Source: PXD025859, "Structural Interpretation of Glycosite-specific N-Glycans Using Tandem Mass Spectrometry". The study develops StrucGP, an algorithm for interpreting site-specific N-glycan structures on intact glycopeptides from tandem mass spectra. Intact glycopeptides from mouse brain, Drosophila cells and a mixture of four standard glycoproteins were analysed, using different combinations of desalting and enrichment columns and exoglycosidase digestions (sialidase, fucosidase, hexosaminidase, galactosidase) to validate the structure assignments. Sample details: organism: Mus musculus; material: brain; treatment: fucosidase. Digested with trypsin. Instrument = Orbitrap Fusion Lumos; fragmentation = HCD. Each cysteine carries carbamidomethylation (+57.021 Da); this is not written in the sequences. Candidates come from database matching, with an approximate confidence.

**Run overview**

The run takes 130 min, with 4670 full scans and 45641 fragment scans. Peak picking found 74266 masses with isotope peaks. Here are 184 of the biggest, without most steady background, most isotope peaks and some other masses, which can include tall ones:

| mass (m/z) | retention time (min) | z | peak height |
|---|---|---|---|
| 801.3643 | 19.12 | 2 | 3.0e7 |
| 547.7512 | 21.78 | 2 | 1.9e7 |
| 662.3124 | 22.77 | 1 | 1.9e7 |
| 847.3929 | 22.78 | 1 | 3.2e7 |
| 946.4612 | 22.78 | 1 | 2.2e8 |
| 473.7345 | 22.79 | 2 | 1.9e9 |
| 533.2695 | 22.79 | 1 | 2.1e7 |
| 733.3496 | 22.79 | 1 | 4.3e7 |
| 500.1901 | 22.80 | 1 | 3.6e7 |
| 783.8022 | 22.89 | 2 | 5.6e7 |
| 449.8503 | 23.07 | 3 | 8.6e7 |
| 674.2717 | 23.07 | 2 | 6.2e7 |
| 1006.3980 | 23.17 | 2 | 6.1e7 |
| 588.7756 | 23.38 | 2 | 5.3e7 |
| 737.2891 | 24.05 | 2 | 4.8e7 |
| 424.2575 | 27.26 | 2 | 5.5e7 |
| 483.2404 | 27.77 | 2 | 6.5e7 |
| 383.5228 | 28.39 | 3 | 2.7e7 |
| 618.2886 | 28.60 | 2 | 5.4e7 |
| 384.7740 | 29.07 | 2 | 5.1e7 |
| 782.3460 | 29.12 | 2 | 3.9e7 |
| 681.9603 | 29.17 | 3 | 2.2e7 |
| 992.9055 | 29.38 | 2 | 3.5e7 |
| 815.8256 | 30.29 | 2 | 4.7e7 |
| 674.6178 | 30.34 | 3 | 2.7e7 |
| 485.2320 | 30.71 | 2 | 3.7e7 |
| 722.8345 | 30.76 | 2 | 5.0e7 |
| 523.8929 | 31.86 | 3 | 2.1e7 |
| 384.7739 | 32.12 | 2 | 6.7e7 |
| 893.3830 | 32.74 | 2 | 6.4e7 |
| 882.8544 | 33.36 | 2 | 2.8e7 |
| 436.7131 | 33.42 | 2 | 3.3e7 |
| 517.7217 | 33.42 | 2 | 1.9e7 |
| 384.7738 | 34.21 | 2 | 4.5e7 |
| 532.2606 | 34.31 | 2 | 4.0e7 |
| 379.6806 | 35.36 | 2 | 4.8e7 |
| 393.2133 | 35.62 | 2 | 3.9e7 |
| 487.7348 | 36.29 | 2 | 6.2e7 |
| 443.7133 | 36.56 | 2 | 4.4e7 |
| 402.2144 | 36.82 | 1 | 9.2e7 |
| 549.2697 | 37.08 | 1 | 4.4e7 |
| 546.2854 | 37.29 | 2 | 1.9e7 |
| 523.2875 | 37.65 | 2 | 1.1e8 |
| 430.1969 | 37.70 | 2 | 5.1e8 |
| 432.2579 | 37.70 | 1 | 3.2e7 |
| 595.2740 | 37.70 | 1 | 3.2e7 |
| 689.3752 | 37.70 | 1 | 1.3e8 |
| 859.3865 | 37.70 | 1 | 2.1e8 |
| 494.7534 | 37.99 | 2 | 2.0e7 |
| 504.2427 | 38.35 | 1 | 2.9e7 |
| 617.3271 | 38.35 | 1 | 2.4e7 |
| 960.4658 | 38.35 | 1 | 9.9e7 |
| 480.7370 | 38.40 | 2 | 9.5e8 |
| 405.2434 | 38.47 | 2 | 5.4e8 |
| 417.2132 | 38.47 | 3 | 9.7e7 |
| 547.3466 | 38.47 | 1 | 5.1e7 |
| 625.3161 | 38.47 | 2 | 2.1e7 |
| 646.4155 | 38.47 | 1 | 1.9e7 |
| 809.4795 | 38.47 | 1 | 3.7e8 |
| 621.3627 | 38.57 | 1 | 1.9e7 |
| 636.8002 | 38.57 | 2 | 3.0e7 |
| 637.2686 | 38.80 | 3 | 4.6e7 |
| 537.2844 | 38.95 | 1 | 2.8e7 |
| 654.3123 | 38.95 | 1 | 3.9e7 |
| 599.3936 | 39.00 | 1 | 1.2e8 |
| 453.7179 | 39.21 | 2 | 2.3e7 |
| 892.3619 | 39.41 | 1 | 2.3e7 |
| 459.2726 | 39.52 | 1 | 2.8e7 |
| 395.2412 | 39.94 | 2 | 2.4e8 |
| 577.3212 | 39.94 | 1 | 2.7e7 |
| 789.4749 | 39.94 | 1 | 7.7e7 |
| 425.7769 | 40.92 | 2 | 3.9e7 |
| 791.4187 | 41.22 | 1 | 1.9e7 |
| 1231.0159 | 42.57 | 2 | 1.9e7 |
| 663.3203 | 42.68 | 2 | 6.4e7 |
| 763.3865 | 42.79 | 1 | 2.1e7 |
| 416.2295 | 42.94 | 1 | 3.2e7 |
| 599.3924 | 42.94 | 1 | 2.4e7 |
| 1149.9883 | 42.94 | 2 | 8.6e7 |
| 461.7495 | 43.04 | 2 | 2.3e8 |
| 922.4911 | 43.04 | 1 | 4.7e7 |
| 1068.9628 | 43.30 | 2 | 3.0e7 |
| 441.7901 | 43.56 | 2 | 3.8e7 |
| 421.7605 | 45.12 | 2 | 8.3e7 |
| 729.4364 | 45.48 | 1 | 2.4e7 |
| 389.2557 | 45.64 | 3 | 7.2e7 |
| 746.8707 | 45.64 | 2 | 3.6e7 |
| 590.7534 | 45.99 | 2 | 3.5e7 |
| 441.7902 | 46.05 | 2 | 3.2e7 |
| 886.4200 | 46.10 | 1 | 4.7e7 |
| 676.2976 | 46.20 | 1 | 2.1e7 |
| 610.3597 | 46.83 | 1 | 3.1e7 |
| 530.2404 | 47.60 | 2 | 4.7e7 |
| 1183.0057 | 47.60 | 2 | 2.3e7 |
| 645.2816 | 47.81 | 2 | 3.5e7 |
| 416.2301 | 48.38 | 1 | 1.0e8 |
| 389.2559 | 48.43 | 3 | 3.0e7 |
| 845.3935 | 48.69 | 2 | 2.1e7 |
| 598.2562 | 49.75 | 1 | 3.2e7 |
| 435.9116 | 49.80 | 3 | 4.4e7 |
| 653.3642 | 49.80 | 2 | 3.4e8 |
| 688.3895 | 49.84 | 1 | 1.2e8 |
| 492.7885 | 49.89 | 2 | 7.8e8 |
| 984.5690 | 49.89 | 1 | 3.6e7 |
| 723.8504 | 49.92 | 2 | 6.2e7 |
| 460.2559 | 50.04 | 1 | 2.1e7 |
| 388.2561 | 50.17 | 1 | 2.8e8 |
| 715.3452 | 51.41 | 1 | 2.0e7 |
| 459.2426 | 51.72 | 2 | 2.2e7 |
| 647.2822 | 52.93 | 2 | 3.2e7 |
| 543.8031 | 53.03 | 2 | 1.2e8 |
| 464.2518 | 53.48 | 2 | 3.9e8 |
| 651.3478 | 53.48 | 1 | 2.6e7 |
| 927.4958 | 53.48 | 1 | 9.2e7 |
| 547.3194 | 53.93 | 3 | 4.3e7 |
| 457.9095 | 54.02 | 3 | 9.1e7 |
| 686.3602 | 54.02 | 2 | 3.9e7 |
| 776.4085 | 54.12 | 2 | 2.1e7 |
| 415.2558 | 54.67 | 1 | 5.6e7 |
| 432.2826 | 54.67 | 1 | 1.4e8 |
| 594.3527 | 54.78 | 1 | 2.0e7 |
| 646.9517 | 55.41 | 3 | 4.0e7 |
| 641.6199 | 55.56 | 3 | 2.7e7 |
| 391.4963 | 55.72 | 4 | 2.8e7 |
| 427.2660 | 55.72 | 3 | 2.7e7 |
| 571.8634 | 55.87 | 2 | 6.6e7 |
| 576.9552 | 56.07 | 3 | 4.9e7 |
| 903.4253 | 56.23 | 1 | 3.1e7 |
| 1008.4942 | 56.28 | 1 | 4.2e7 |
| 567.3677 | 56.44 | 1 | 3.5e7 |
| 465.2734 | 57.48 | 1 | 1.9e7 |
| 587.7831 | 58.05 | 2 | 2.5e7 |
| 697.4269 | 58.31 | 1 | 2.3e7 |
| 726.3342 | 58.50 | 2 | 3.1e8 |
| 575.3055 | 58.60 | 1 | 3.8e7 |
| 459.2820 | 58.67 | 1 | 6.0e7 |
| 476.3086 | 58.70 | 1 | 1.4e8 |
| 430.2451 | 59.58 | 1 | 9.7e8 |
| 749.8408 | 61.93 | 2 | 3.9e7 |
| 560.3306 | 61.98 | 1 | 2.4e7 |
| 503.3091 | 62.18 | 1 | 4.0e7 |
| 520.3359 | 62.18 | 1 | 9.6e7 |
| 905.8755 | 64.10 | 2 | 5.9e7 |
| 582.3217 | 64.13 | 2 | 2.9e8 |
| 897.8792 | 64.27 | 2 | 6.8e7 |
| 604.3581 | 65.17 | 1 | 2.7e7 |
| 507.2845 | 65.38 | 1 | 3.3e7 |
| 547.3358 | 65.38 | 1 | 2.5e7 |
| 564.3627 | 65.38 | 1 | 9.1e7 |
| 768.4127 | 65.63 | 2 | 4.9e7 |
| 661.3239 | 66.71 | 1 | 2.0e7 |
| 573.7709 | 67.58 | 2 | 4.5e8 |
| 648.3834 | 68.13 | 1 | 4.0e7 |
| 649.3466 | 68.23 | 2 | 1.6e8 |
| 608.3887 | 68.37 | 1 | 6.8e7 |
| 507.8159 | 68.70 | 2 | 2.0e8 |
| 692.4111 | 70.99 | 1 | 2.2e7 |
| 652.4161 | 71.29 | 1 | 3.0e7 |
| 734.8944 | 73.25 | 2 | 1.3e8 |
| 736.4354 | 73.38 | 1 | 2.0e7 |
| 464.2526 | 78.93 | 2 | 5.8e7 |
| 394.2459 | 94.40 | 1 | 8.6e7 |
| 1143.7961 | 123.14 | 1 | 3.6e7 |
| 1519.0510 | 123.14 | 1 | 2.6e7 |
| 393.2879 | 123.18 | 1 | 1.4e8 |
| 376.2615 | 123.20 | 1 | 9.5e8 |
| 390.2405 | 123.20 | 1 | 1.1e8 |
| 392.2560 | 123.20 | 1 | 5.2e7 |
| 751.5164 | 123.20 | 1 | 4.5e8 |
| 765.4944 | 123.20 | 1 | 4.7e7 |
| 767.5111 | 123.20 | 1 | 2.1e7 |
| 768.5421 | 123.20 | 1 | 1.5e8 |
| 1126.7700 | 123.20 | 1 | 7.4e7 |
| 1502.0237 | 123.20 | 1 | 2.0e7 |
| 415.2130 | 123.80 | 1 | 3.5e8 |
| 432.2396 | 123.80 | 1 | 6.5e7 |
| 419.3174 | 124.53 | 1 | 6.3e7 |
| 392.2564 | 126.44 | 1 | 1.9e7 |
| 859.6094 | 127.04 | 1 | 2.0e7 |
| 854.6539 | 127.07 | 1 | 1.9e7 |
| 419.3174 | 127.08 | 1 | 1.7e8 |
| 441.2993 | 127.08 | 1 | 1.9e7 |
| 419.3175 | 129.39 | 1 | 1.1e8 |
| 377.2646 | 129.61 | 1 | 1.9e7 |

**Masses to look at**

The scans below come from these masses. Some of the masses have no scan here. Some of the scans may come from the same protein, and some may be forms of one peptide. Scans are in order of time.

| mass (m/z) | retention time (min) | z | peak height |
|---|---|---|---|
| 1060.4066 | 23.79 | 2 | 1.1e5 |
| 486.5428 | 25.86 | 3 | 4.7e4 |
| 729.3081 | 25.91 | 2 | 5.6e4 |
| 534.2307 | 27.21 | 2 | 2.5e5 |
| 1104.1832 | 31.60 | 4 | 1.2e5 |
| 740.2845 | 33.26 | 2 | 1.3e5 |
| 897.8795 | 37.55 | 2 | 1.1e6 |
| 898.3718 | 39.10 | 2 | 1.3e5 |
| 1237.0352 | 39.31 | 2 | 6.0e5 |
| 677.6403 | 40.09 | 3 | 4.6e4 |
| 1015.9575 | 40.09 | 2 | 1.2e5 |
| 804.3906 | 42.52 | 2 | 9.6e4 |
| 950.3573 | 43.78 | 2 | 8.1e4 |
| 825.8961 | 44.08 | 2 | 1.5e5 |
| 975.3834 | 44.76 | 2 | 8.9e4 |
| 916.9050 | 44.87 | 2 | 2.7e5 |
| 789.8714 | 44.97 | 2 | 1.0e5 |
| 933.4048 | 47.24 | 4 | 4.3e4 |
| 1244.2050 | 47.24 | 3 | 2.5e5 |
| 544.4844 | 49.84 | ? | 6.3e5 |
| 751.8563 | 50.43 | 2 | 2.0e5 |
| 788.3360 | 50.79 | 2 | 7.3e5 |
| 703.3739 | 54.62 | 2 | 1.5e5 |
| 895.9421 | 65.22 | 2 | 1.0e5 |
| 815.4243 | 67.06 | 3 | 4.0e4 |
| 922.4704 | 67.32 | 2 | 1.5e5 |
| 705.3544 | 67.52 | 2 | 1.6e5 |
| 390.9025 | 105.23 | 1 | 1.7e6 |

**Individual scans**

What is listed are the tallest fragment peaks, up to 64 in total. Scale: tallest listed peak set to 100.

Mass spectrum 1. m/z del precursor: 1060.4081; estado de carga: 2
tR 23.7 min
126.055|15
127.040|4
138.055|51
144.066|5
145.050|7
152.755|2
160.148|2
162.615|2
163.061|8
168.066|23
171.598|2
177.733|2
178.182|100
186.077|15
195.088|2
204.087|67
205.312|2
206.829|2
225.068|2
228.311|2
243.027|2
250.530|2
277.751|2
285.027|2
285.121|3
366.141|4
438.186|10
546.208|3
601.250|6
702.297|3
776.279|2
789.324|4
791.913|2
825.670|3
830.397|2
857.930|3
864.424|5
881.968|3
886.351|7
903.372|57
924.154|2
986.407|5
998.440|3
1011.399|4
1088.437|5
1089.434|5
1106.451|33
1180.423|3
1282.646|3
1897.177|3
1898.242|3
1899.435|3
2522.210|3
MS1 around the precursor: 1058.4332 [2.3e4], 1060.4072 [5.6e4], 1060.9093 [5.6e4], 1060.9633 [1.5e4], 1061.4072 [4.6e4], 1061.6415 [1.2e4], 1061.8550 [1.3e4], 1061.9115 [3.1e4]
Potential peptides:
1. NSTYCMK plus an N-glycan near 1216 Da; its composition is open, 90%
From: Interleukin-1 receptor accessory protein-like 1 (Il1rapl1, P59823) (or a close relative)
What each peak is: [(138.055, "oxonium HexNAc fragment"), (144.066, "oxonium HexNAc fragment"), (168.066, "oxonium HexNAc-2H2O"), (186.077, "oxonium HexNAc-H2O"), (204.087, "oxonium HexNAc"), (285.121, "b3-H2O"), (366.141, "oxonium HexHexNAc"), (438.186, "y3"), (601.250, "y4"), (702.297, "y5"), (789.324, "y6"), (903.372, "Y0"), (1106.451, "Y1")]

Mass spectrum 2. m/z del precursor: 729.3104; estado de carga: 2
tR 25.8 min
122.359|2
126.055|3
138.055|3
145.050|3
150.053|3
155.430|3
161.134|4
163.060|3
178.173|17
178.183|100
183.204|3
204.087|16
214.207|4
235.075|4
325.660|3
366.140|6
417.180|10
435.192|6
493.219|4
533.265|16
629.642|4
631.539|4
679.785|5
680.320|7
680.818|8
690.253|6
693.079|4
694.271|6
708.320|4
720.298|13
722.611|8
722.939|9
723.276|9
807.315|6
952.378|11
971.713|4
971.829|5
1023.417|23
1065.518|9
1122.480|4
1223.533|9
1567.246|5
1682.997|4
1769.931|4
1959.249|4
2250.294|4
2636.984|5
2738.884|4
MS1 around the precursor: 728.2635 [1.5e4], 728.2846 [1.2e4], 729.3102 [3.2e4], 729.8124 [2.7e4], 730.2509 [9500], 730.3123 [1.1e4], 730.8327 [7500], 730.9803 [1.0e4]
Potential peptides:
1. SM[+15.9949]TVAEDQSASCR, 99%
From: Isoform 4 of Microtubule-associated protein 4 (Map4, P27546-4) (or a close relative)
What each peak is: [(235.075, "b2"), (417.180, "b4-H2O"), (435.192, "b4"), (493.219, "y4"), (720.298, "prec-H2O++"), (952.378, "y8"), (1023.417, "y9"), (1122.480, "y10"), (1223.533, "y11")]

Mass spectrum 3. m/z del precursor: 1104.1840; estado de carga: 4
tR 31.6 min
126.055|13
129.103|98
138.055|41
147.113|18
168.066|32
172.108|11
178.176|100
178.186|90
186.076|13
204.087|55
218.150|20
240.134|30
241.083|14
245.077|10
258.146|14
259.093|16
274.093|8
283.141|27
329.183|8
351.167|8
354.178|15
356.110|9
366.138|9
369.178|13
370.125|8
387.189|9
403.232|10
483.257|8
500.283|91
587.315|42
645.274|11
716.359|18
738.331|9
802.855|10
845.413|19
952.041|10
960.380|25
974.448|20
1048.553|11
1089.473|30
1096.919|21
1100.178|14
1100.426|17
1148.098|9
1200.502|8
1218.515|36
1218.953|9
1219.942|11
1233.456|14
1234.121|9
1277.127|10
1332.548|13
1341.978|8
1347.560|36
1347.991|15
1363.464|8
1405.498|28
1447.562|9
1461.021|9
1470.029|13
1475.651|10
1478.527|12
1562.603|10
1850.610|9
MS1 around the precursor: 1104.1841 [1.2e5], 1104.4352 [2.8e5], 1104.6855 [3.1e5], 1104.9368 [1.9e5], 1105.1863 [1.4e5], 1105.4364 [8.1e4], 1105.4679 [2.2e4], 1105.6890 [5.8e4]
Potential peptides: unknown

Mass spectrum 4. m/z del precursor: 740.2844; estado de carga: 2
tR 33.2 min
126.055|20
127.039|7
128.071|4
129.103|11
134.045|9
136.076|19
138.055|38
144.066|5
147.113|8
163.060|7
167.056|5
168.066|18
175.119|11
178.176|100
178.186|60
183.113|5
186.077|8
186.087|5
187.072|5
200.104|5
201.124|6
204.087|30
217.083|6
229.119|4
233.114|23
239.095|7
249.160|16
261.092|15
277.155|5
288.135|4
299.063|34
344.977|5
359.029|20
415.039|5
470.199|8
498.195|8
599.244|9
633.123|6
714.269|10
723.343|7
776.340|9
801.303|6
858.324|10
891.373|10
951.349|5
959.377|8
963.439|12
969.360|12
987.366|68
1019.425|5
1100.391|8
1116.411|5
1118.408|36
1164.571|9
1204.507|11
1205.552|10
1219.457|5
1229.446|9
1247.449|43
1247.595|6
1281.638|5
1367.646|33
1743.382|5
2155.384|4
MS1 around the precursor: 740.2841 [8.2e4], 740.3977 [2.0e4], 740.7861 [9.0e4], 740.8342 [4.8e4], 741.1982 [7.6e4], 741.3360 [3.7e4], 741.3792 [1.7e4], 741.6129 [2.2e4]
Potential peptides:
1. GSSQ[+0.9840]HTDSGEMEVD, 95%
From: Heat shock 70 kDa protein 4L (Hspa4l, P48722)
What each peak is: [(134.045, "y1"), (233.114, "y2"), (470.199, "a5"), (498.195, "b5"), (599.244, "b6"), (714.269, "b7"), (801.303, "b8"), (858.324, "b9"), (959.377, "a10"), (969.360, "b10-H2O"), (987.366, "b10"), (1100.391, "b11-H2O"), (1118.408, "b11"), (1219.457, "a12"), (1229.446, "b12-H2O"), (1247.449, "b12")]

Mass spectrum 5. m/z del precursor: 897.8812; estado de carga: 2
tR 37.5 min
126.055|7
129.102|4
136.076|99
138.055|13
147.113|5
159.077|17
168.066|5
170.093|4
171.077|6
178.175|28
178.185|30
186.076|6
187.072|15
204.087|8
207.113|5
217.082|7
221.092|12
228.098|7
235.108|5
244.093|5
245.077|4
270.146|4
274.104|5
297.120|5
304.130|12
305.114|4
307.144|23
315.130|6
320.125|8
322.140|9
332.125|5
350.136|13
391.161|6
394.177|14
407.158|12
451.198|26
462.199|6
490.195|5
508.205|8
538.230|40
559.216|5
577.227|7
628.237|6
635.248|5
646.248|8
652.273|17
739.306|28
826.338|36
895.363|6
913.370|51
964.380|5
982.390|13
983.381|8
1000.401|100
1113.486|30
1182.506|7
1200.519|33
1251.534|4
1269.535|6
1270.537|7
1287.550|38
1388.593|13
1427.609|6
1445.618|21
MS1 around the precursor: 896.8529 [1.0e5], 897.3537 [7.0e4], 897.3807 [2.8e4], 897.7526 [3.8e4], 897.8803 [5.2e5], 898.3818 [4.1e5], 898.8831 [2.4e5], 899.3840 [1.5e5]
Potential peptides:
1. DAYGTSSLSSSSNSGSCK, 99%
From: Syntaphilin (Snph, Q80U23)
What each peak is: [(129.102, "y1-H2O"), (136.076, "imm(Y)"), (147.113, "y1"), (159.077, "a2"), (187.072, "b2"), (207.113, "int AY-CO"), (221.092, "int YG"), (235.108, "int AY"), (307.144, "y2"), (322.140, "a3"), (332.125, "b3-H2O"), (350.136, "b3"), (394.177, "y3"), (407.158, "b4"), (451.198, "y4"), (490.195, "b5-H2O"), (508.205, "b5"), (538.230, "y5"), (577.227, "b6-H2O"), (635.248, "y6-NH3"), (652.273, "y6"), (739.306, "y7"), (826.338, "y8"), (895.363, "y9-H2O"), (913.370, "y9"), (982.390, "y10-H2O"), (983.381, "y10-NH3"), (1000.401, "y10"), (1113.486, "y11"), (1182.506, "y12-H2O"), (1200.519, "y12"), (1269.535, "y13-H2O"), (1270.537, "y13-H2O 13C"), (1287.550, "y13"), (1388.593, "y14"), (1427.609, "y15-H2O"), (1445.618, "y15")]

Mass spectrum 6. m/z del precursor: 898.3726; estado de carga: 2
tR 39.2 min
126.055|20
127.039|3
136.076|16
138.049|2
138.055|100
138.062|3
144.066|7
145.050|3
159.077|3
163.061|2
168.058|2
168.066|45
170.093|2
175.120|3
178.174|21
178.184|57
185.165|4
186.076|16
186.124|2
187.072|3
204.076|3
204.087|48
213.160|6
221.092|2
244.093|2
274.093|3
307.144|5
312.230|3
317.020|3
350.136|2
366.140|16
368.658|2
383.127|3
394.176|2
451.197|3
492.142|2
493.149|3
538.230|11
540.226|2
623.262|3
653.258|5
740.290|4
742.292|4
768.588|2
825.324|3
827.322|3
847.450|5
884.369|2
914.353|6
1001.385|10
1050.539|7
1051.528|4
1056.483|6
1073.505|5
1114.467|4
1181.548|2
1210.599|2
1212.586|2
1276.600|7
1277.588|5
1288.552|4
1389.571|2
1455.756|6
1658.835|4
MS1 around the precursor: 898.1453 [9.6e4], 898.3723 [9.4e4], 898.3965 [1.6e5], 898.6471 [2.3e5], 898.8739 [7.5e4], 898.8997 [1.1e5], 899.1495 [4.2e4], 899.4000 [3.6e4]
Against scan 5, this peptide measures about 0.98 Da heavier. Shared peaks include that scan's b2, b3, y2, y3, y4 and y5. Shifted by that mass: scan 5's y6 to 653.258, y7 to 740.290, y8 to 827.322, y9 to 914.353, y10 to 1001.385.
Potential peptides:
1. DAYGTSSLSSSSN[+0.9840]SGSCK, 99%
From: Syntaphilin (Snph, Q80U23)
What each peak is: [(136.076, "imm(Y)"), (159.077, "a2"), (187.072, "b2"), (307.144, "y2"), (350.136, "b3"), (394.176, "y3"), (451.197, "y4"), (538.230, "y5"), (653.258, "y6"), (740.290, "y7"), (827.322, "y8"), (914.353, "y9"), (1001.385, "y10"), (1114.467, "y11"), (1389.571, "y14")]

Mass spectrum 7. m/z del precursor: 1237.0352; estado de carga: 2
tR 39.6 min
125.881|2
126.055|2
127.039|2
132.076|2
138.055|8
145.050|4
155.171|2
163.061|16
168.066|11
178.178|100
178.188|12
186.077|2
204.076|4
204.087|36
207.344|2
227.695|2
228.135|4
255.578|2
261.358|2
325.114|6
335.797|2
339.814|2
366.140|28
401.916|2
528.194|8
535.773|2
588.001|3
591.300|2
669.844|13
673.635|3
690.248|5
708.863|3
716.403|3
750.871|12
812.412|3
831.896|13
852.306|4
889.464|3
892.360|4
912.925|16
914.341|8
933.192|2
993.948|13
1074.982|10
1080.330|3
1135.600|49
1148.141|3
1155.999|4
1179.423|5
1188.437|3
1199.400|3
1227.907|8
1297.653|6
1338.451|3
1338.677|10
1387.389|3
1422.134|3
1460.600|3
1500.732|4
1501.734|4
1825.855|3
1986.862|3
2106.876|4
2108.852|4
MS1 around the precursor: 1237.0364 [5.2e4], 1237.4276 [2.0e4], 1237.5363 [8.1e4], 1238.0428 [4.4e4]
Potential peptides: no confident match

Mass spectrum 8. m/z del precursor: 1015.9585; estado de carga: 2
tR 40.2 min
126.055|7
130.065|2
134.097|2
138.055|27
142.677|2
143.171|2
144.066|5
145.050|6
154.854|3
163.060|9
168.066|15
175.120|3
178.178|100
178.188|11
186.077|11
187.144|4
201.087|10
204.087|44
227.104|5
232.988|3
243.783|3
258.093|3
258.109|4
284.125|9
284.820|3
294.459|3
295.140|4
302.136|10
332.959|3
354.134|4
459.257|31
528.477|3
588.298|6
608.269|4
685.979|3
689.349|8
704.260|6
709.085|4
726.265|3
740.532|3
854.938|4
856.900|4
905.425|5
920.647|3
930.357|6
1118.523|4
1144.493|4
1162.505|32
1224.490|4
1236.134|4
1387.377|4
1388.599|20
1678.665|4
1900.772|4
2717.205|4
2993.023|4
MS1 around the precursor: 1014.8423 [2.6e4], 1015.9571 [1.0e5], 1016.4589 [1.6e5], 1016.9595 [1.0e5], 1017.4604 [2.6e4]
Potential peptides:
1. AETLGGNPEPCSETEPSQK, 90%
From: Inactive tyrosine-protein kinase PEAK1 (Peak1, Q69Z38)
What each peak is: [(201.087, "b2"), (284.125, "b3-H2O"), (302.136, "b3"), (459.257, "y4"), (588.298, "y5"), (689.349, "y6"), (704.260, "int PCSETE"), (905.425, "y8"), (1144.493, "y10-H2O"), (1162.505, "y10"), (1388.599, "y12")]

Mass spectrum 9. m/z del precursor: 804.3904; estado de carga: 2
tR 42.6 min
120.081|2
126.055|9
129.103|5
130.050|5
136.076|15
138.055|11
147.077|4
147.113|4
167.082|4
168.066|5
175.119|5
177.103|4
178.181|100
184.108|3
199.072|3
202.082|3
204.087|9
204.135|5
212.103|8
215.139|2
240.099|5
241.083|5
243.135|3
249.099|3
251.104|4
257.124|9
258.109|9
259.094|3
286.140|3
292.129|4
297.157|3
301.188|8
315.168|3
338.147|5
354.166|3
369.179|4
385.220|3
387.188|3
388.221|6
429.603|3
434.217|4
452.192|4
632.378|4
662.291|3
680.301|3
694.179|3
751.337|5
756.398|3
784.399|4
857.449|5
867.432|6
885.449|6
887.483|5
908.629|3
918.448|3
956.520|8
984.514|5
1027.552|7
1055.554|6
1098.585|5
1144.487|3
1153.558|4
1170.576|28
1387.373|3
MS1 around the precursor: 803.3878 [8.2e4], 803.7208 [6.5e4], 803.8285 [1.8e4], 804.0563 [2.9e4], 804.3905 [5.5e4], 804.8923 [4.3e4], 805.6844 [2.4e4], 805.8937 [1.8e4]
Potential peptides:
1. RVEAAQETVADYQQ, 99%
From: Dynactin subunit 1 (Dctn1, O08788)
What each peak is: [(130.050, "y1-NH3"), (136.076, "imm(Y)"), (147.077, "y1"), (257.124, "y2-H2O"), (258.109, "y2-NH3"), (286.140, "int VAD"), (385.220, "b3"), (387.188, "int TVAD"), (434.217, "b8-H2O++"), (756.398, "a7"), (784.399, "b7"), (857.449, "a8"), (867.432, "b8-H2O"), (885.449, "b8"), (956.520, "a9"), (984.514, "b9"), (1027.552, "a10"), (1055.554, "b10"), (1153.558, "b11-NH3"), (1170.576, "b11")]

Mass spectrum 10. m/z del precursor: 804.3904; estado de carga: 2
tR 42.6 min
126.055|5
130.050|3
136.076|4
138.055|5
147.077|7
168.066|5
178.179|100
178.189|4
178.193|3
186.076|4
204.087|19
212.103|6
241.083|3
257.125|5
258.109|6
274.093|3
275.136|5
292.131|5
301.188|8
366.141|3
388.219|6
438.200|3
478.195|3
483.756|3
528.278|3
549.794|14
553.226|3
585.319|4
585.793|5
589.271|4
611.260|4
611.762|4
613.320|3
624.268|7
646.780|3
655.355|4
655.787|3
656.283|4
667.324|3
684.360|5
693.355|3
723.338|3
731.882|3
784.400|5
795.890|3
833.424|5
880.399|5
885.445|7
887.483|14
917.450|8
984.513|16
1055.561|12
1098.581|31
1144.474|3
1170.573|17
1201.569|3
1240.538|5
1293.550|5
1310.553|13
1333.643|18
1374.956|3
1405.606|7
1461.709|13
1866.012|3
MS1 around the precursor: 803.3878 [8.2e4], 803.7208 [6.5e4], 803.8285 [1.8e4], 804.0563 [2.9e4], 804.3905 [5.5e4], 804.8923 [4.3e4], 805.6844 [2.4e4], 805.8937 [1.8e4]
Same precursor as scan 9 and at about the same time. The peaks in common include scan 9's b7, b8, b9, b10, b11 and y1.
Potential peptides:
1. RVEAAQETVADYQQ, 99%
From: Dynactin subunit 1 (Dctn1, O08788)
What each peak is: [(130.050, "y1-NH3"), (136.076, "imm(Y)"), (147.077, "y1"), (257.125, "y2-H2O"), (258.109, "y2-NH3"), (275.136, "y2"), (438.200, "y3"), (478.195, "int ADYQ"), (483.756, "b9-H2O++"), (528.278, "b10++"), (553.226, "y4"), (585.793, "b11++"), (624.268, "y5"), (655.355, "b6"), (667.324, "b12++"), (723.338, "y6"), (784.400, "b7"), (885.445, "b8"), (984.513, "b9"), (1055.561, "b10"), (1170.573, "b11"), (1333.643, "b12"), (1461.709, "b13")]

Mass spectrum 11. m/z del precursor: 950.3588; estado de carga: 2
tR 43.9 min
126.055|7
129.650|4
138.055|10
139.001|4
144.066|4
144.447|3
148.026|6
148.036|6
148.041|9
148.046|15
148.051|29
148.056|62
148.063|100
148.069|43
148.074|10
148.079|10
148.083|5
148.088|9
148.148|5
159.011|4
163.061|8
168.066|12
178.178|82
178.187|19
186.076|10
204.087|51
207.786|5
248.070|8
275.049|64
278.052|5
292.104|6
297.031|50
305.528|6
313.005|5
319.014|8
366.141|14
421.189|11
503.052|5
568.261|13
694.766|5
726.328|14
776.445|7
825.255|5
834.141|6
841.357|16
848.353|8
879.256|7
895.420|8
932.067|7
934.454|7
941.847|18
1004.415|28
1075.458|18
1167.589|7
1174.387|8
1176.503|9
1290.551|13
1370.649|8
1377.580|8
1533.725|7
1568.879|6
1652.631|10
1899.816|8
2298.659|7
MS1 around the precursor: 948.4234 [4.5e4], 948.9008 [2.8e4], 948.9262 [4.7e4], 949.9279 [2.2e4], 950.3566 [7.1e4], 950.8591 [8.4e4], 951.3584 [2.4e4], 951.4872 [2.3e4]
Potential peptides:
1. SCDCSNTAYDGTFCNK, 99%
From: Contactin-associated protein-like 2 (Cntnap2, Q9CPW0)
What each peak is: [(248.070, "b2"), (421.189, "y3"), (568.261, "y4"), (726.328, "y6"), (825.255, "b7"), (841.357, "y7"), (879.256, "b8-NH3"), (941.847, "prec-NH3++"), (1004.415, "y8"), (1075.458, "y9"), (1174.387, "b10"), (1176.503, "y10"), (1290.551, "y11"), (1377.580, "y12"), (1652.631, "y14")]

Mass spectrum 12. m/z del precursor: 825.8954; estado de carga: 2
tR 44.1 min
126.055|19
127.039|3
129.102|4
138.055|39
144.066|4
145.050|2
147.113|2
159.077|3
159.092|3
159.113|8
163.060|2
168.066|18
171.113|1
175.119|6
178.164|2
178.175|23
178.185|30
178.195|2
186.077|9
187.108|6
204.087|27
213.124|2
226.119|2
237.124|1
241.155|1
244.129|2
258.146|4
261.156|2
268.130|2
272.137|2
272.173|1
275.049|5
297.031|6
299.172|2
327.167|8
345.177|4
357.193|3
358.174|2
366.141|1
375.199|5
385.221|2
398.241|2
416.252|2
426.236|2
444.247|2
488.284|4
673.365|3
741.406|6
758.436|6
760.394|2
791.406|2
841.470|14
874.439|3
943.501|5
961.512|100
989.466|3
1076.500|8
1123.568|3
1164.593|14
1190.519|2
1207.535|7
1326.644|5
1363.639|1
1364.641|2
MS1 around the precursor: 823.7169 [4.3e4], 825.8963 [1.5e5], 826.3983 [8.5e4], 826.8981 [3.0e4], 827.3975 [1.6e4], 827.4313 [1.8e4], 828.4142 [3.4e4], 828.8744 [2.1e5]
Potential peptides:
1. SVTGVMSDNSGQLNNK, 99%
From: Isoform 4 of Microtubule-associated protein 4 (Map4, P27546-4) (or a close relative)
What each peak is: [(129.102, "y1-H2O"), (147.113, "y1"), (159.113, "a2"), (187.108, "b2"), (244.129, "y2-NH3"), (261.156, "y2"), (327.167, "b4-H2O"), (345.177, "b4"), (358.174, "y3-NH3"), (375.199, "y3"), (416.252, "a5"), (426.236, "b5-H2O"), (444.247, "b5"), (488.284, "y4"), (673.365, "y6"), (760.394, "y7"), (874.439, "y8"), (989.466, "y9"), (1076.500, "y10"), (1190.519, "y11-NH3"), (1207.535, "y11"), (1363.639, "y13"), (1364.641, "y13 13C")]

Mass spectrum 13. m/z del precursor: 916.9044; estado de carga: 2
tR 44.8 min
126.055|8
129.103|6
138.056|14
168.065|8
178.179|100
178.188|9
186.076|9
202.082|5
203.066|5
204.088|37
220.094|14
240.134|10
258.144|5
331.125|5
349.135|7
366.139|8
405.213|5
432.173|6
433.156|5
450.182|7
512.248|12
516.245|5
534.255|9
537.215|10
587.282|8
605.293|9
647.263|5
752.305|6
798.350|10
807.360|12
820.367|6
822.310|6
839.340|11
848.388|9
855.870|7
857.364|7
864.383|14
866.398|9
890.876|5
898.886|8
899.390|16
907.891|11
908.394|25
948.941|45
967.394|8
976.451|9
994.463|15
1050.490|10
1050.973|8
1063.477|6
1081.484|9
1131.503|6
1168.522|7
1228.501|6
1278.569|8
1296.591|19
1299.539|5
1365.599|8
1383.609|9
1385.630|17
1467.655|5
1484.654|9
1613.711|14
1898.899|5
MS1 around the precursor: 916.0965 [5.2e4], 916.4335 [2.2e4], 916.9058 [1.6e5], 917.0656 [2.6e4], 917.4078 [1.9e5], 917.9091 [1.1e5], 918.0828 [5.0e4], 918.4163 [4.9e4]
Potential peptides:
1. EKFEAGGFQSSQSTENS, 99%
From: Cytochrome c oxidase assembly factor 6 homolog (Coa6, Q8BGD8)
What each peak is: [(202.082, "y2-H2O"), (203.066, "y2-NH3"), (220.094, "y2"), (240.134, "b2-H2O"), (258.144, "b2"), (331.125, "y3-H2O"), (349.135, "y3"), (405.213, "b3"), (432.173, "y4-H2O"), (433.156, "y4-NH3"), (450.182, "y4"), (516.245, "b4-H2O"), (534.255, "b4"), (537.215, "y5"), (587.282, "b5-H2O"), (605.293, "b5"), (647.263, "y6-H2O"), (752.305, "y7"), (798.350, "b15-H2O++"), (807.360, "b15++"), (822.310, "y8-NH3"), (839.340, "y8"), (848.388, "b8-H2O"), (855.870, "b16-NH3++"), (864.383, "b16++"), (866.398, "b8"), (907.891, "prec-H2O++"), (908.394, "prec-NH3++"), (967.394, "y9"), (976.451, "b9-H2O"), (994.463, "b9"), (1063.477, "b10-H2O"), (1081.484, "b10"), (1168.522, "b11"), (1228.501, "y12"), (1278.569, "b12-H2O"), (1296.591, "b12"), (1299.539, "y13"), (1365.599, "b13-H2O"), (1383.609, "b13"), (1467.655, "b14-NH3"), (1484.654, "b14"), (1613.711, "b15")]

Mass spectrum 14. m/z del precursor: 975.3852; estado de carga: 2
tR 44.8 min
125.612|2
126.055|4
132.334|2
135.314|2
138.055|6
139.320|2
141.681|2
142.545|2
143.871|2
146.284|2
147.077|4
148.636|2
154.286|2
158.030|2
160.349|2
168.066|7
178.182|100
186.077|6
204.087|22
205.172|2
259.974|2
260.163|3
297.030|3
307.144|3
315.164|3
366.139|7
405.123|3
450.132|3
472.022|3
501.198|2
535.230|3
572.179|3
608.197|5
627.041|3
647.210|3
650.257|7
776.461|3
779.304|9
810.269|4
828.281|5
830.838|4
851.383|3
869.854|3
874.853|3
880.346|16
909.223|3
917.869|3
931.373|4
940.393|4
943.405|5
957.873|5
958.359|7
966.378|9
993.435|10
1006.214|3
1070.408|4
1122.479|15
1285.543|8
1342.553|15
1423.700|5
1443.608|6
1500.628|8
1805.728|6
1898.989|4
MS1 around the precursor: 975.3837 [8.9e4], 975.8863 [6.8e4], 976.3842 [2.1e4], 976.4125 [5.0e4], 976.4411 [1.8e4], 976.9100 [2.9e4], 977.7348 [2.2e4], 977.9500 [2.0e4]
Potential peptides:
1. DSSCGTGYELTEDNNCK, 99%
From: Fibulin-1 (Fbln1, Q08879)
What each peak is: [(307.144, "y2"), (450.132, "b4"), (535.230, "y4"), (608.197, "b6"), (647.210, "b7-H2O"), (650.257, "y5"), (779.304, "y6"), (810.269, "b8-H2O"), (828.281, "b8"), (830.838, "y14++"), (880.346, "y7"), (917.869, "y16++"), (966.378, "prec-H2O++"), (993.435, "y8"), (1070.408, "b10"), (1122.479, "y9"), (1285.543, "y10"), (1342.553, "y11"), (1443.608, "y12"), (1500.628, "y13")]

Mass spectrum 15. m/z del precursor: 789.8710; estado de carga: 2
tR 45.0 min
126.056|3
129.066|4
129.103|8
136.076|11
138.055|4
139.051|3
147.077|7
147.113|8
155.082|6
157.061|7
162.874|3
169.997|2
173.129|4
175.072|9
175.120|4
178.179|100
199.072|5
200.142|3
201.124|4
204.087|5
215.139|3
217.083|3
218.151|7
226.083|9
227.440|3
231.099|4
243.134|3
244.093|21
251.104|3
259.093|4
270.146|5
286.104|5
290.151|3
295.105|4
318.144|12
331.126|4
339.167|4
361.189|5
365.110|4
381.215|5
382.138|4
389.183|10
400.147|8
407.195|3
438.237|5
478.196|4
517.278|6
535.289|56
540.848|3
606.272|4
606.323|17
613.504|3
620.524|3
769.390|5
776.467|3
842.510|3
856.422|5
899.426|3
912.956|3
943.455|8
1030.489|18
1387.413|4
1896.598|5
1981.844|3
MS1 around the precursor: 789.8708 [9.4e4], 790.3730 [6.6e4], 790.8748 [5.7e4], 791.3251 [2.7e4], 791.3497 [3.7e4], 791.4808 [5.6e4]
Potential peptides:
1. SSSSSLSSSYAPGYAK, 99%
From: Contactin-associated protein-like 2 (Cntnap2, Q9CPW0)
What each peak is: [(129.103, "y1-H2O"), (136.076, "imm(Y)"), (147.077, "a2"), (147.113, "y1"), (157.061, "b2-H2O"), (175.072, "b2"), (200.142, "y2-H2O"), (201.124, "y2-NH3"), (218.151, "y2"), (244.093, "b3-H2O"), (318.144, "int PGY"), (331.126, "b4-H2O"), (381.215, "y3"), (389.183, "int YAPG"), (438.237, "y4"), (535.289, "y5"), (606.323, "y6"), (769.390, "y7"), (856.422, "y8"), (943.455, "y9"), (1030.489, "y10")]

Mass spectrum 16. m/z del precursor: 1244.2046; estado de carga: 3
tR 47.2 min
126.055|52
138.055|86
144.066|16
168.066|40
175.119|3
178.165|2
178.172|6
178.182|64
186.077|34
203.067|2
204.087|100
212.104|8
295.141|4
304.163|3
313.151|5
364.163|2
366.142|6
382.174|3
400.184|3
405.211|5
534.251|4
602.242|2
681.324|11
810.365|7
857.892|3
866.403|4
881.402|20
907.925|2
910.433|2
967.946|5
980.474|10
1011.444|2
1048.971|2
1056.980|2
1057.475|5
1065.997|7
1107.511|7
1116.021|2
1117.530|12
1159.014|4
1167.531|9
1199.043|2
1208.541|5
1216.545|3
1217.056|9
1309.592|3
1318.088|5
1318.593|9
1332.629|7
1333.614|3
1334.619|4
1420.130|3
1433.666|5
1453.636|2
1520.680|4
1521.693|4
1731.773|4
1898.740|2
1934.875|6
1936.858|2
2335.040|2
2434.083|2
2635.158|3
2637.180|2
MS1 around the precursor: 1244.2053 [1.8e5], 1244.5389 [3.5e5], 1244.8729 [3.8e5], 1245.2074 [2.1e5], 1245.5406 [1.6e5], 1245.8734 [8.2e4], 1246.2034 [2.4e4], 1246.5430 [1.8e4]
Potential peptides:
1. SDVPNTSPNSTSQHVAEFETER with an N-glycan of about 1299 Da, composition not settled, 90%
From: Receptor-type tyrosine-protein phosphatase zeta (Ptprz1, B9EKR1)
What each peak is: [(138.055, "oxonium HexNAc fragment"), (144.066, "oxonium HexNAc fragment"), (168.066, "oxonium HexNAc-2H2O"), (175.119, "y1"), (186.077, "oxonium HexNAc-H2O"), (203.067, "b2"), (204.087, "oxonium HexNAc"), (212.104, "int PN"), (295.141, "int PNT-H2O"), (304.163, "y2"), (313.151, "int PNT"), (366.142, "oxonium HexHexNAc"), (400.184, "int PNTS"), (405.211, "y3"), (534.251, "y4"), (681.324, "y5"), (810.365, "y6"), (857.892, "y15-NH3++"), (866.403, "y15++"), (881.402, "y7"), (980.474, "y8"), (1056.980, "y19-H2O++"), (1057.475, "y19-NH3++"), (1065.997, "y19++"), (1117.530, "y9"), (1216.545, "Y0++"), (1217.056, "Y0++ 13C"), (1318.088, "Y1++"), (1318.593, "Y1++ 13C"), (1332.629, "y11"), (1433.666, "y12"), (2635.158, "Y1")]

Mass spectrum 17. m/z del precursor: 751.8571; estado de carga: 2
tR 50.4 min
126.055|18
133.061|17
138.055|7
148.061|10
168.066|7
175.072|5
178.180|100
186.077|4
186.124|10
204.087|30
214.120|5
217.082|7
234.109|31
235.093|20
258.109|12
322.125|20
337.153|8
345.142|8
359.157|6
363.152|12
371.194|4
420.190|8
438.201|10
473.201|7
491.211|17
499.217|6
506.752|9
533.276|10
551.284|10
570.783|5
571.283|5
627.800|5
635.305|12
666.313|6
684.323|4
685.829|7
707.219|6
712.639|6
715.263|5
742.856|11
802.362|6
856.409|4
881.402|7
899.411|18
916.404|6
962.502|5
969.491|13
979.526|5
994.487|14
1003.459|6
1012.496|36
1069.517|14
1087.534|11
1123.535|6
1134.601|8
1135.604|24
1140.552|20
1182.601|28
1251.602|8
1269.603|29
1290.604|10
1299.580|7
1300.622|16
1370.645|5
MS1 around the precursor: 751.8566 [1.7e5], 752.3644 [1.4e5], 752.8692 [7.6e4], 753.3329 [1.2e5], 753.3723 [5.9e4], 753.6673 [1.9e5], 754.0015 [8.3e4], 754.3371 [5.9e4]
Potential peptides:
1. EPQTLDSQIQETN, 99%
From: Isoform 4 of Microtubule-associated protein 4 (Map4, P27546-4) (or a close relative)
What each peak is: [(133.061, "y1"), (217.082, "y2-NH3"), (234.109, "y2"), (337.153, "b3-H2O"), (345.142, "y3-H2O"), (359.157, "int QET"), (363.152, "y3"), (371.194, "int IQE"), (438.201, "b4-H2O"), (473.201, "y4-H2O"), (491.211, "y4"), (551.284, "b5-H2O"), (666.313, "b6-H2O"), (684.323, "b6"), (742.856, "prec-H2O++"), (802.362, "y7-NH3"), (881.402, "b8-H2O"), (899.411, "b8"), (916.404, "y8-H2O"), (994.487, "b9-H2O"), (1012.496, "b9"), (1123.535, "b10-NH3"), (1140.552, "b10"), (1251.602, "b11-H2O"), (1269.603, "b11"), (1370.645, "b12")]

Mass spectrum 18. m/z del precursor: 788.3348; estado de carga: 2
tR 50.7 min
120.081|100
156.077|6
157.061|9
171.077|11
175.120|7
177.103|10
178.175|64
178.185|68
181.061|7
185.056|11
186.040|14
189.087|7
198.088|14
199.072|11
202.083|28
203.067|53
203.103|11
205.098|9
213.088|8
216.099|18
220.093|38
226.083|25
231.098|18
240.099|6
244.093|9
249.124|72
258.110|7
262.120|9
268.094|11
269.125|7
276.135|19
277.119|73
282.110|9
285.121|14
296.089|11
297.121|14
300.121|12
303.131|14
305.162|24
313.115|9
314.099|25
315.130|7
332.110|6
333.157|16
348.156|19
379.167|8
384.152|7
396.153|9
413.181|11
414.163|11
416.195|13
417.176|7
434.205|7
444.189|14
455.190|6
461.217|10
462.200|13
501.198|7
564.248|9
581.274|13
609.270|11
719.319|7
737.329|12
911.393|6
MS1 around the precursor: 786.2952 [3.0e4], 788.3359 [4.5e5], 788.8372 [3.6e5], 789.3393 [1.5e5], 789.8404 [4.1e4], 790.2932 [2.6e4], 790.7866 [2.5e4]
Compared with scan 13, the neutral mass is about 257.14 Da lighter. Recurring here: that scan's y2. Moved by the same mass: scan 13's b4 to 277.119 (b2 here), b5 to 348.156 (b3 here), b8 to 609.270 (b6 here), b9 to 737.329 (b7 here), b11 to 911.393 (b9 here).
Potential peptides:
1. FEAGGFQSSQSTENS, 99%
From: Cytochrome c oxidase assembly factor 6 homolog (Coa6, Q8BGD8)
What each peak is: [(120.081, "imm(F)"), (171.077, "int ST-H2O"), (177.103, "int GF-CO"), (189.087, "int ST"), (198.088, "int QS-H2O"), (202.083, "y2-H2O"), (203.067, "y2-NH3"), (203.103, "int TE-CO"), (205.098, "int GF"), (213.088, "int TE-H2O"), (216.099, "int QS"), (220.093, "y2"), (226.083, "int EN-H2O"), (231.098, "int TE"), (240.099, "int EAG-H2O"), (244.093, "int EN"), (249.124, "a2"), (258.110, "int EAG"), (262.120, "int GGF"), (276.135, "int FQ"), (277.119, "b2"), (285.121, "int QSS-H2O"), (303.131, "int QSS"), (315.130, "int EAGG"), (332.110, "y3-NH3"), (333.157, "int GFQ"), (348.156, "b3"), (434.205, "a5"), (444.189, "b5-H2O"), (462.200, "b5"), (581.274, "a6"), (609.270, "b6"), (719.319, "b7-H2O"), (737.329, "b7"), (911.393, "b9")]

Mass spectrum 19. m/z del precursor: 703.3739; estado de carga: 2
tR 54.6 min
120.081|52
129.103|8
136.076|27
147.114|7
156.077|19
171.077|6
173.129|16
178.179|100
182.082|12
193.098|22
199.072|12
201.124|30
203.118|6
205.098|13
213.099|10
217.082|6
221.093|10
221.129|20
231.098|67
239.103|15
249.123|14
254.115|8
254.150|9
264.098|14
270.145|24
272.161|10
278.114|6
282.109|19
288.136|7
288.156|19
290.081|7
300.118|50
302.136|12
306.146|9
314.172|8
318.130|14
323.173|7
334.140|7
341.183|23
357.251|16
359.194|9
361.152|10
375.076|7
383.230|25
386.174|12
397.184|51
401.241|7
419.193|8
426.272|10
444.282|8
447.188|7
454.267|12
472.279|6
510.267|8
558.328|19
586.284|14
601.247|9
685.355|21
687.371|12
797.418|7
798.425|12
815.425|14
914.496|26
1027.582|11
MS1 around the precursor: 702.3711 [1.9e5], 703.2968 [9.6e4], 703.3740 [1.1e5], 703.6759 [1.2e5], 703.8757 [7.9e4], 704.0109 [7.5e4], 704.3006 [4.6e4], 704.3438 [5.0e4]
Potential peptides:
1. GYGTLVQEGGSPIK, 99%
From: Succinyl-CoA:3-ketoacid coenzyme A transferase 1, mitochondrial (Oxct1, Q9D0K2)
What each peak is: [(129.103, "y1-H2O"), (136.076, "imm(Y)"), (147.114, "y1"), (193.098, "a2"), (221.093, "b2"), (278.114, "b3"), (357.251, "y3"), (361.152, "b4-H2O"), (426.272, "y4-H2O"), (444.282, "y4"), (558.328, "y6"), (687.371, "y7"), (797.418, "y8-H2O"), (815.425, "y8"), (914.496, "y9"), (1027.582, "y10")]

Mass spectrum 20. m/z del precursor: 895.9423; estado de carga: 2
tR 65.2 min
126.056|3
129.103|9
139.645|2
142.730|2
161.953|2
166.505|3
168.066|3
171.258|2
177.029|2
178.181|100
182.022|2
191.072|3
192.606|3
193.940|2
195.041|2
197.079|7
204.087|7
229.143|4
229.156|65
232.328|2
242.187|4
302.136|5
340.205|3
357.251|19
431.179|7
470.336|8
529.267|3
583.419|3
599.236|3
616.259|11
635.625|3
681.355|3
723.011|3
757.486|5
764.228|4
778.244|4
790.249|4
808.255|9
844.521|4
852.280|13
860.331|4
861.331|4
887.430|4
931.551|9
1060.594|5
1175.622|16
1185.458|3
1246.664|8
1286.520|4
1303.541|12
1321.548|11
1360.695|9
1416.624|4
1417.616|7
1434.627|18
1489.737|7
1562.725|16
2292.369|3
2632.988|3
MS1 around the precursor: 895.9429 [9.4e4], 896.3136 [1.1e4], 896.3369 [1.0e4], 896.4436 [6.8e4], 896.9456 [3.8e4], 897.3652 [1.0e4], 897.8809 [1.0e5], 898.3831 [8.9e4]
Potential peptides:
1. SDVENADESSSSILKPL, 99%
From: Electrogenic sodium bicarbonate cotransporter 1 (Slc4a4, O88343)
What each peak is: [(229.156, "y2"), (242.187, "int LK"), (302.136, "b3"), (357.251, "y3"), (431.179, "b4"), (470.336, "y4"), (583.419, "y5"), (599.236, "b6-NH3"), (616.259, "b6"), (757.486, "y7"), (844.521, "y8"), (860.331, "b8"), (861.331, "b8 13C"), (887.430, "prec-NH3++"), (931.551, "y9"), (1060.594, "y10"), (1175.622, "y11"), (1246.664, "y12"), (1303.541, "b13-H2O"), (1321.548, "b13"), (1360.695, "y13"), (1416.624, "b14-H2O"), (1417.616, "b14-NH3"), (1434.627, "b14"), (1489.737, "y14"), (1562.725, "b15")]

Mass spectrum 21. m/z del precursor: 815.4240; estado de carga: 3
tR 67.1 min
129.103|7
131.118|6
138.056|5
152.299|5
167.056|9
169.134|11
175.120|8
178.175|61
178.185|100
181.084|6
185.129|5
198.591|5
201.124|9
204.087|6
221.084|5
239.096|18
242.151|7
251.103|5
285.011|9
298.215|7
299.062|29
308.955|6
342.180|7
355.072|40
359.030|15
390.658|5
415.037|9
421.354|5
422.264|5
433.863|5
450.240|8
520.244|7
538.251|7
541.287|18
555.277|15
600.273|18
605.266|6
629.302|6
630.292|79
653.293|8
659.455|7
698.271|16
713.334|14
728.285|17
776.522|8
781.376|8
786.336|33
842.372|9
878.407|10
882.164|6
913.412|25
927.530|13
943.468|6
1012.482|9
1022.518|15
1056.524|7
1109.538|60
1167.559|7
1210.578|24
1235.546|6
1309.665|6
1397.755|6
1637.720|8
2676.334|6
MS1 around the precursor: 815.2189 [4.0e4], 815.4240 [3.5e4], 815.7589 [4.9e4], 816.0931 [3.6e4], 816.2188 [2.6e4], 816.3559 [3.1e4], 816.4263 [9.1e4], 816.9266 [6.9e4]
Potential peptides:
1. EPIQPSELQLVTPVAEGDTGAHR, 99%
From: Ubiquitin carboxyl-terminal hydrolase 19 (Usp19, Q3UJD6)
What each peak is: [(175.120, "y1"), (450.240, "b4-H2O"), (541.287, "y5"), (555.277, "y11++"), (713.334, "y7"), (781.376, "b7"), (842.372, "y8"), (913.412, "y9"), (1012.482, "y10"), (1022.518, "b9"), (1109.538, "y11"), (1210.578, "y12"), (1309.665, "y13")]

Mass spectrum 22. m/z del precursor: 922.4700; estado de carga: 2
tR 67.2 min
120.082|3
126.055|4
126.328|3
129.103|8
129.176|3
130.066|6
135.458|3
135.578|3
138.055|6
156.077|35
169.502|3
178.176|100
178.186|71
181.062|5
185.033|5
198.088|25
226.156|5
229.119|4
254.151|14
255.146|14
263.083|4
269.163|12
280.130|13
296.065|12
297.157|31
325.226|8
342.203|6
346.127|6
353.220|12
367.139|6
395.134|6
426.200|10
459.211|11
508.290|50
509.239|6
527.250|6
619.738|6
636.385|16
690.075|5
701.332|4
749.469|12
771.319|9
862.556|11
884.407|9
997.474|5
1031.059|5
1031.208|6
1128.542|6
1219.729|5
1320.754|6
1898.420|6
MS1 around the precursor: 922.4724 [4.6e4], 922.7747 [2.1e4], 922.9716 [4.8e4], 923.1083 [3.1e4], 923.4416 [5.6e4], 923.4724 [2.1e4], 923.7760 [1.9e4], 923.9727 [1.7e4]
Potential peptides:
1. S[+79.9663]QVETEDLILKPGVVH, 99%
From: Aquaporin-4 (Aqp4, P55088)
What each peak is: [(156.077, "y1"), (198.088, "b2-H3PO4"), (226.156, "int KP"), (229.119, "int VE"), (254.151, "int PGV"), (255.146, "y2"), (296.065, "b2"), (297.157, "b3-H3PO4"), (342.203, "int DLI"), (346.127, "int TED"), (353.220, "int PGVV"), (367.139, "a3"), (395.134, "b3"), (426.200, "b4-H3PO4"), (459.211, "int VETE"), (508.290, "y5"), (527.250, "b5-H3PO4"), (636.385, "y6"), (749.469, "y7"), (771.319, "b7-H3PO4"), (862.556, "y8"), (884.407, "b8-H3PO4"), (1320.754, "y12")]

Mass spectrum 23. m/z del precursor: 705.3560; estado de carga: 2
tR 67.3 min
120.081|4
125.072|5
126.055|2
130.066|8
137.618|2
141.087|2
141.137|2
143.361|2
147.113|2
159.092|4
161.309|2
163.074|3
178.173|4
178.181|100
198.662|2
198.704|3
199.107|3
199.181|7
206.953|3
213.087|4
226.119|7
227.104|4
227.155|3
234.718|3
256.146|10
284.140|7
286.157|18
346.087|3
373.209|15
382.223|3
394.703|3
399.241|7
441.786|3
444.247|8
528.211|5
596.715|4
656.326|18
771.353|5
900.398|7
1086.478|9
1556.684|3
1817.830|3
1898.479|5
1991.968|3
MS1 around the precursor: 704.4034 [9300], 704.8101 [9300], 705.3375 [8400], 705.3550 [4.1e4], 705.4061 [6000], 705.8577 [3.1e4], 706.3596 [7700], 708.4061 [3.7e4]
Potential peptides:
1. LLPWEDPDAPEK, 99%
From: Inactive tyrosine-protein kinase PEAK1 (Peak1, Q69Z38)
What each peak is: [(147.113, "y1"), (159.092, "imm(W)"), (199.181, "a2"), (373.209, "y3"), (444.247, "y4"), (528.211, "int PWED"), (656.326, "y6"), (771.353, "y7"), (900.398, "y8"), (1086.478, "y9")]

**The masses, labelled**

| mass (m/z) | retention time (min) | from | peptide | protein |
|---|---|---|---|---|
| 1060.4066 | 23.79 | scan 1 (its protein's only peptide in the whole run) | NSTYCMK, glycosylated (about 1216 Da of glycan, composition uncertain) | Il1rapl1 (or a close relative) (rests on one peptide) |
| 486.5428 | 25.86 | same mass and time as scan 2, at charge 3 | SM[+15.9949]TVAEDQSASCR | Map4 (or a close relative) |
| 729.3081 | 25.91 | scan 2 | SM[+15.9949]TVAEDQSASCR | Map4 (or a close relative) |
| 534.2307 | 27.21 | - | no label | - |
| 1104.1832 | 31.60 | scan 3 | no label | - |
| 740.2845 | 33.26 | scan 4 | GSSQ[+0.9840]HTDSGEMEVD | Hspa4l |
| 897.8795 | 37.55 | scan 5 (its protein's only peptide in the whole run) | DAYGTSSLSSSSNSGSCK | Snph (rests on one peptide) |
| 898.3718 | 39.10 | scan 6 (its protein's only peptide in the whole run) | DAYGTSSLSSSSN[+0.9840]SGSCK | Snph (rests on one peptide) |
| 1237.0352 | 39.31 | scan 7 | no label | - |
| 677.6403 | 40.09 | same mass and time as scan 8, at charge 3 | AETLGGNPEPCSETEPSQK | Peak1 |
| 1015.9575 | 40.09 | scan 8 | AETLGGNPEPCSETEPSQK | Peak1 |
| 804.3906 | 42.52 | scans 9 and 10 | RVEAAQETVADYQQ | Dctn1 |
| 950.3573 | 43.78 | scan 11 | SCDCSNTAYDGTFCNK | Cntnap2 |
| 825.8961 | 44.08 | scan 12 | SVTGVMSDNSGQLNNK | Map4 (or a close relative) |
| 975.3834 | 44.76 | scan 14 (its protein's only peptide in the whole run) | DSSCGTGYELTEDNNCK | Fbln1 (rests on one peptide) |
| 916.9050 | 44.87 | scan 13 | EKFEAGGFQSSQSTENS | Coa6 |
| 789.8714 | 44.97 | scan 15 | SSSSSLSSSYAPGYAK | Cntnap2 |
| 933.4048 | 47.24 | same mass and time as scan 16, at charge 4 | SDVPNTSPNSTSQHVAEFETER with an N-glycan of about 1299 Da, composition not settled | Ptprz1 |
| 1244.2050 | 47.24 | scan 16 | SDVPNTSPNSTSQHVAEFETER, glycosylated (about 1299 Da of glycan, composition uncertain) | Ptprz1 |
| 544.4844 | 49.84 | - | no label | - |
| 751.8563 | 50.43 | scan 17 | EPQTLDSQIQETN | Map4 (or a close relative) |
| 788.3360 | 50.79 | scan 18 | FEAGGFQSSQSTENS | Coa6 |
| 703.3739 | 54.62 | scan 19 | GYGTLVQEGGSPIK | Oxct1 |
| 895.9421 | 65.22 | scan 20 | SDVENADESSSSILKPL | Slc4a4 |
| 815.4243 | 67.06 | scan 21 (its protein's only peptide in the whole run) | EPIQPSELQLVTPVAEGDTGAHR | Usp19 (rests on one peptide) |
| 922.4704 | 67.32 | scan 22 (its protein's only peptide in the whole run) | S[+79.9663]QVETEDLILKPGVVH | Aqp4 (rests on one peptide) |
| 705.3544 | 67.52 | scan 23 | LLPWEDPDAPEK | Peak1 |
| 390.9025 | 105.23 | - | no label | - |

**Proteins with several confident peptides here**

- Scans 2, 12 and 17: 3 peptides of Isoform 4 of Microtubule-associated protein 4 (Map4, P27546-4). These scans cover residues 214-229, 352-364 and 890-902 of its 902 residues. Each could also come from a close relative.
- Scans 8 and 23: 2 peptides of Inactive tyrosine-protein kinase PEAK1 (Peak1, Q69Z38). These scans cover residues 1391-1402 and 1416-1434 of its 1735 residues.
- Scans 11 and 15: 2 peptides of Contactin-associated protein-like 2 (Cntnap2, Q9CPW0). These scans cover residues 49-64 and 988-1003 of its 1332 residues.
- Scans 13 and 18: 2 peptides of Cytochrome c oxidase assembly factor 6 homolog (Coa6, Q8BGD8). These scans cover residues 63-79 of its 79 residues.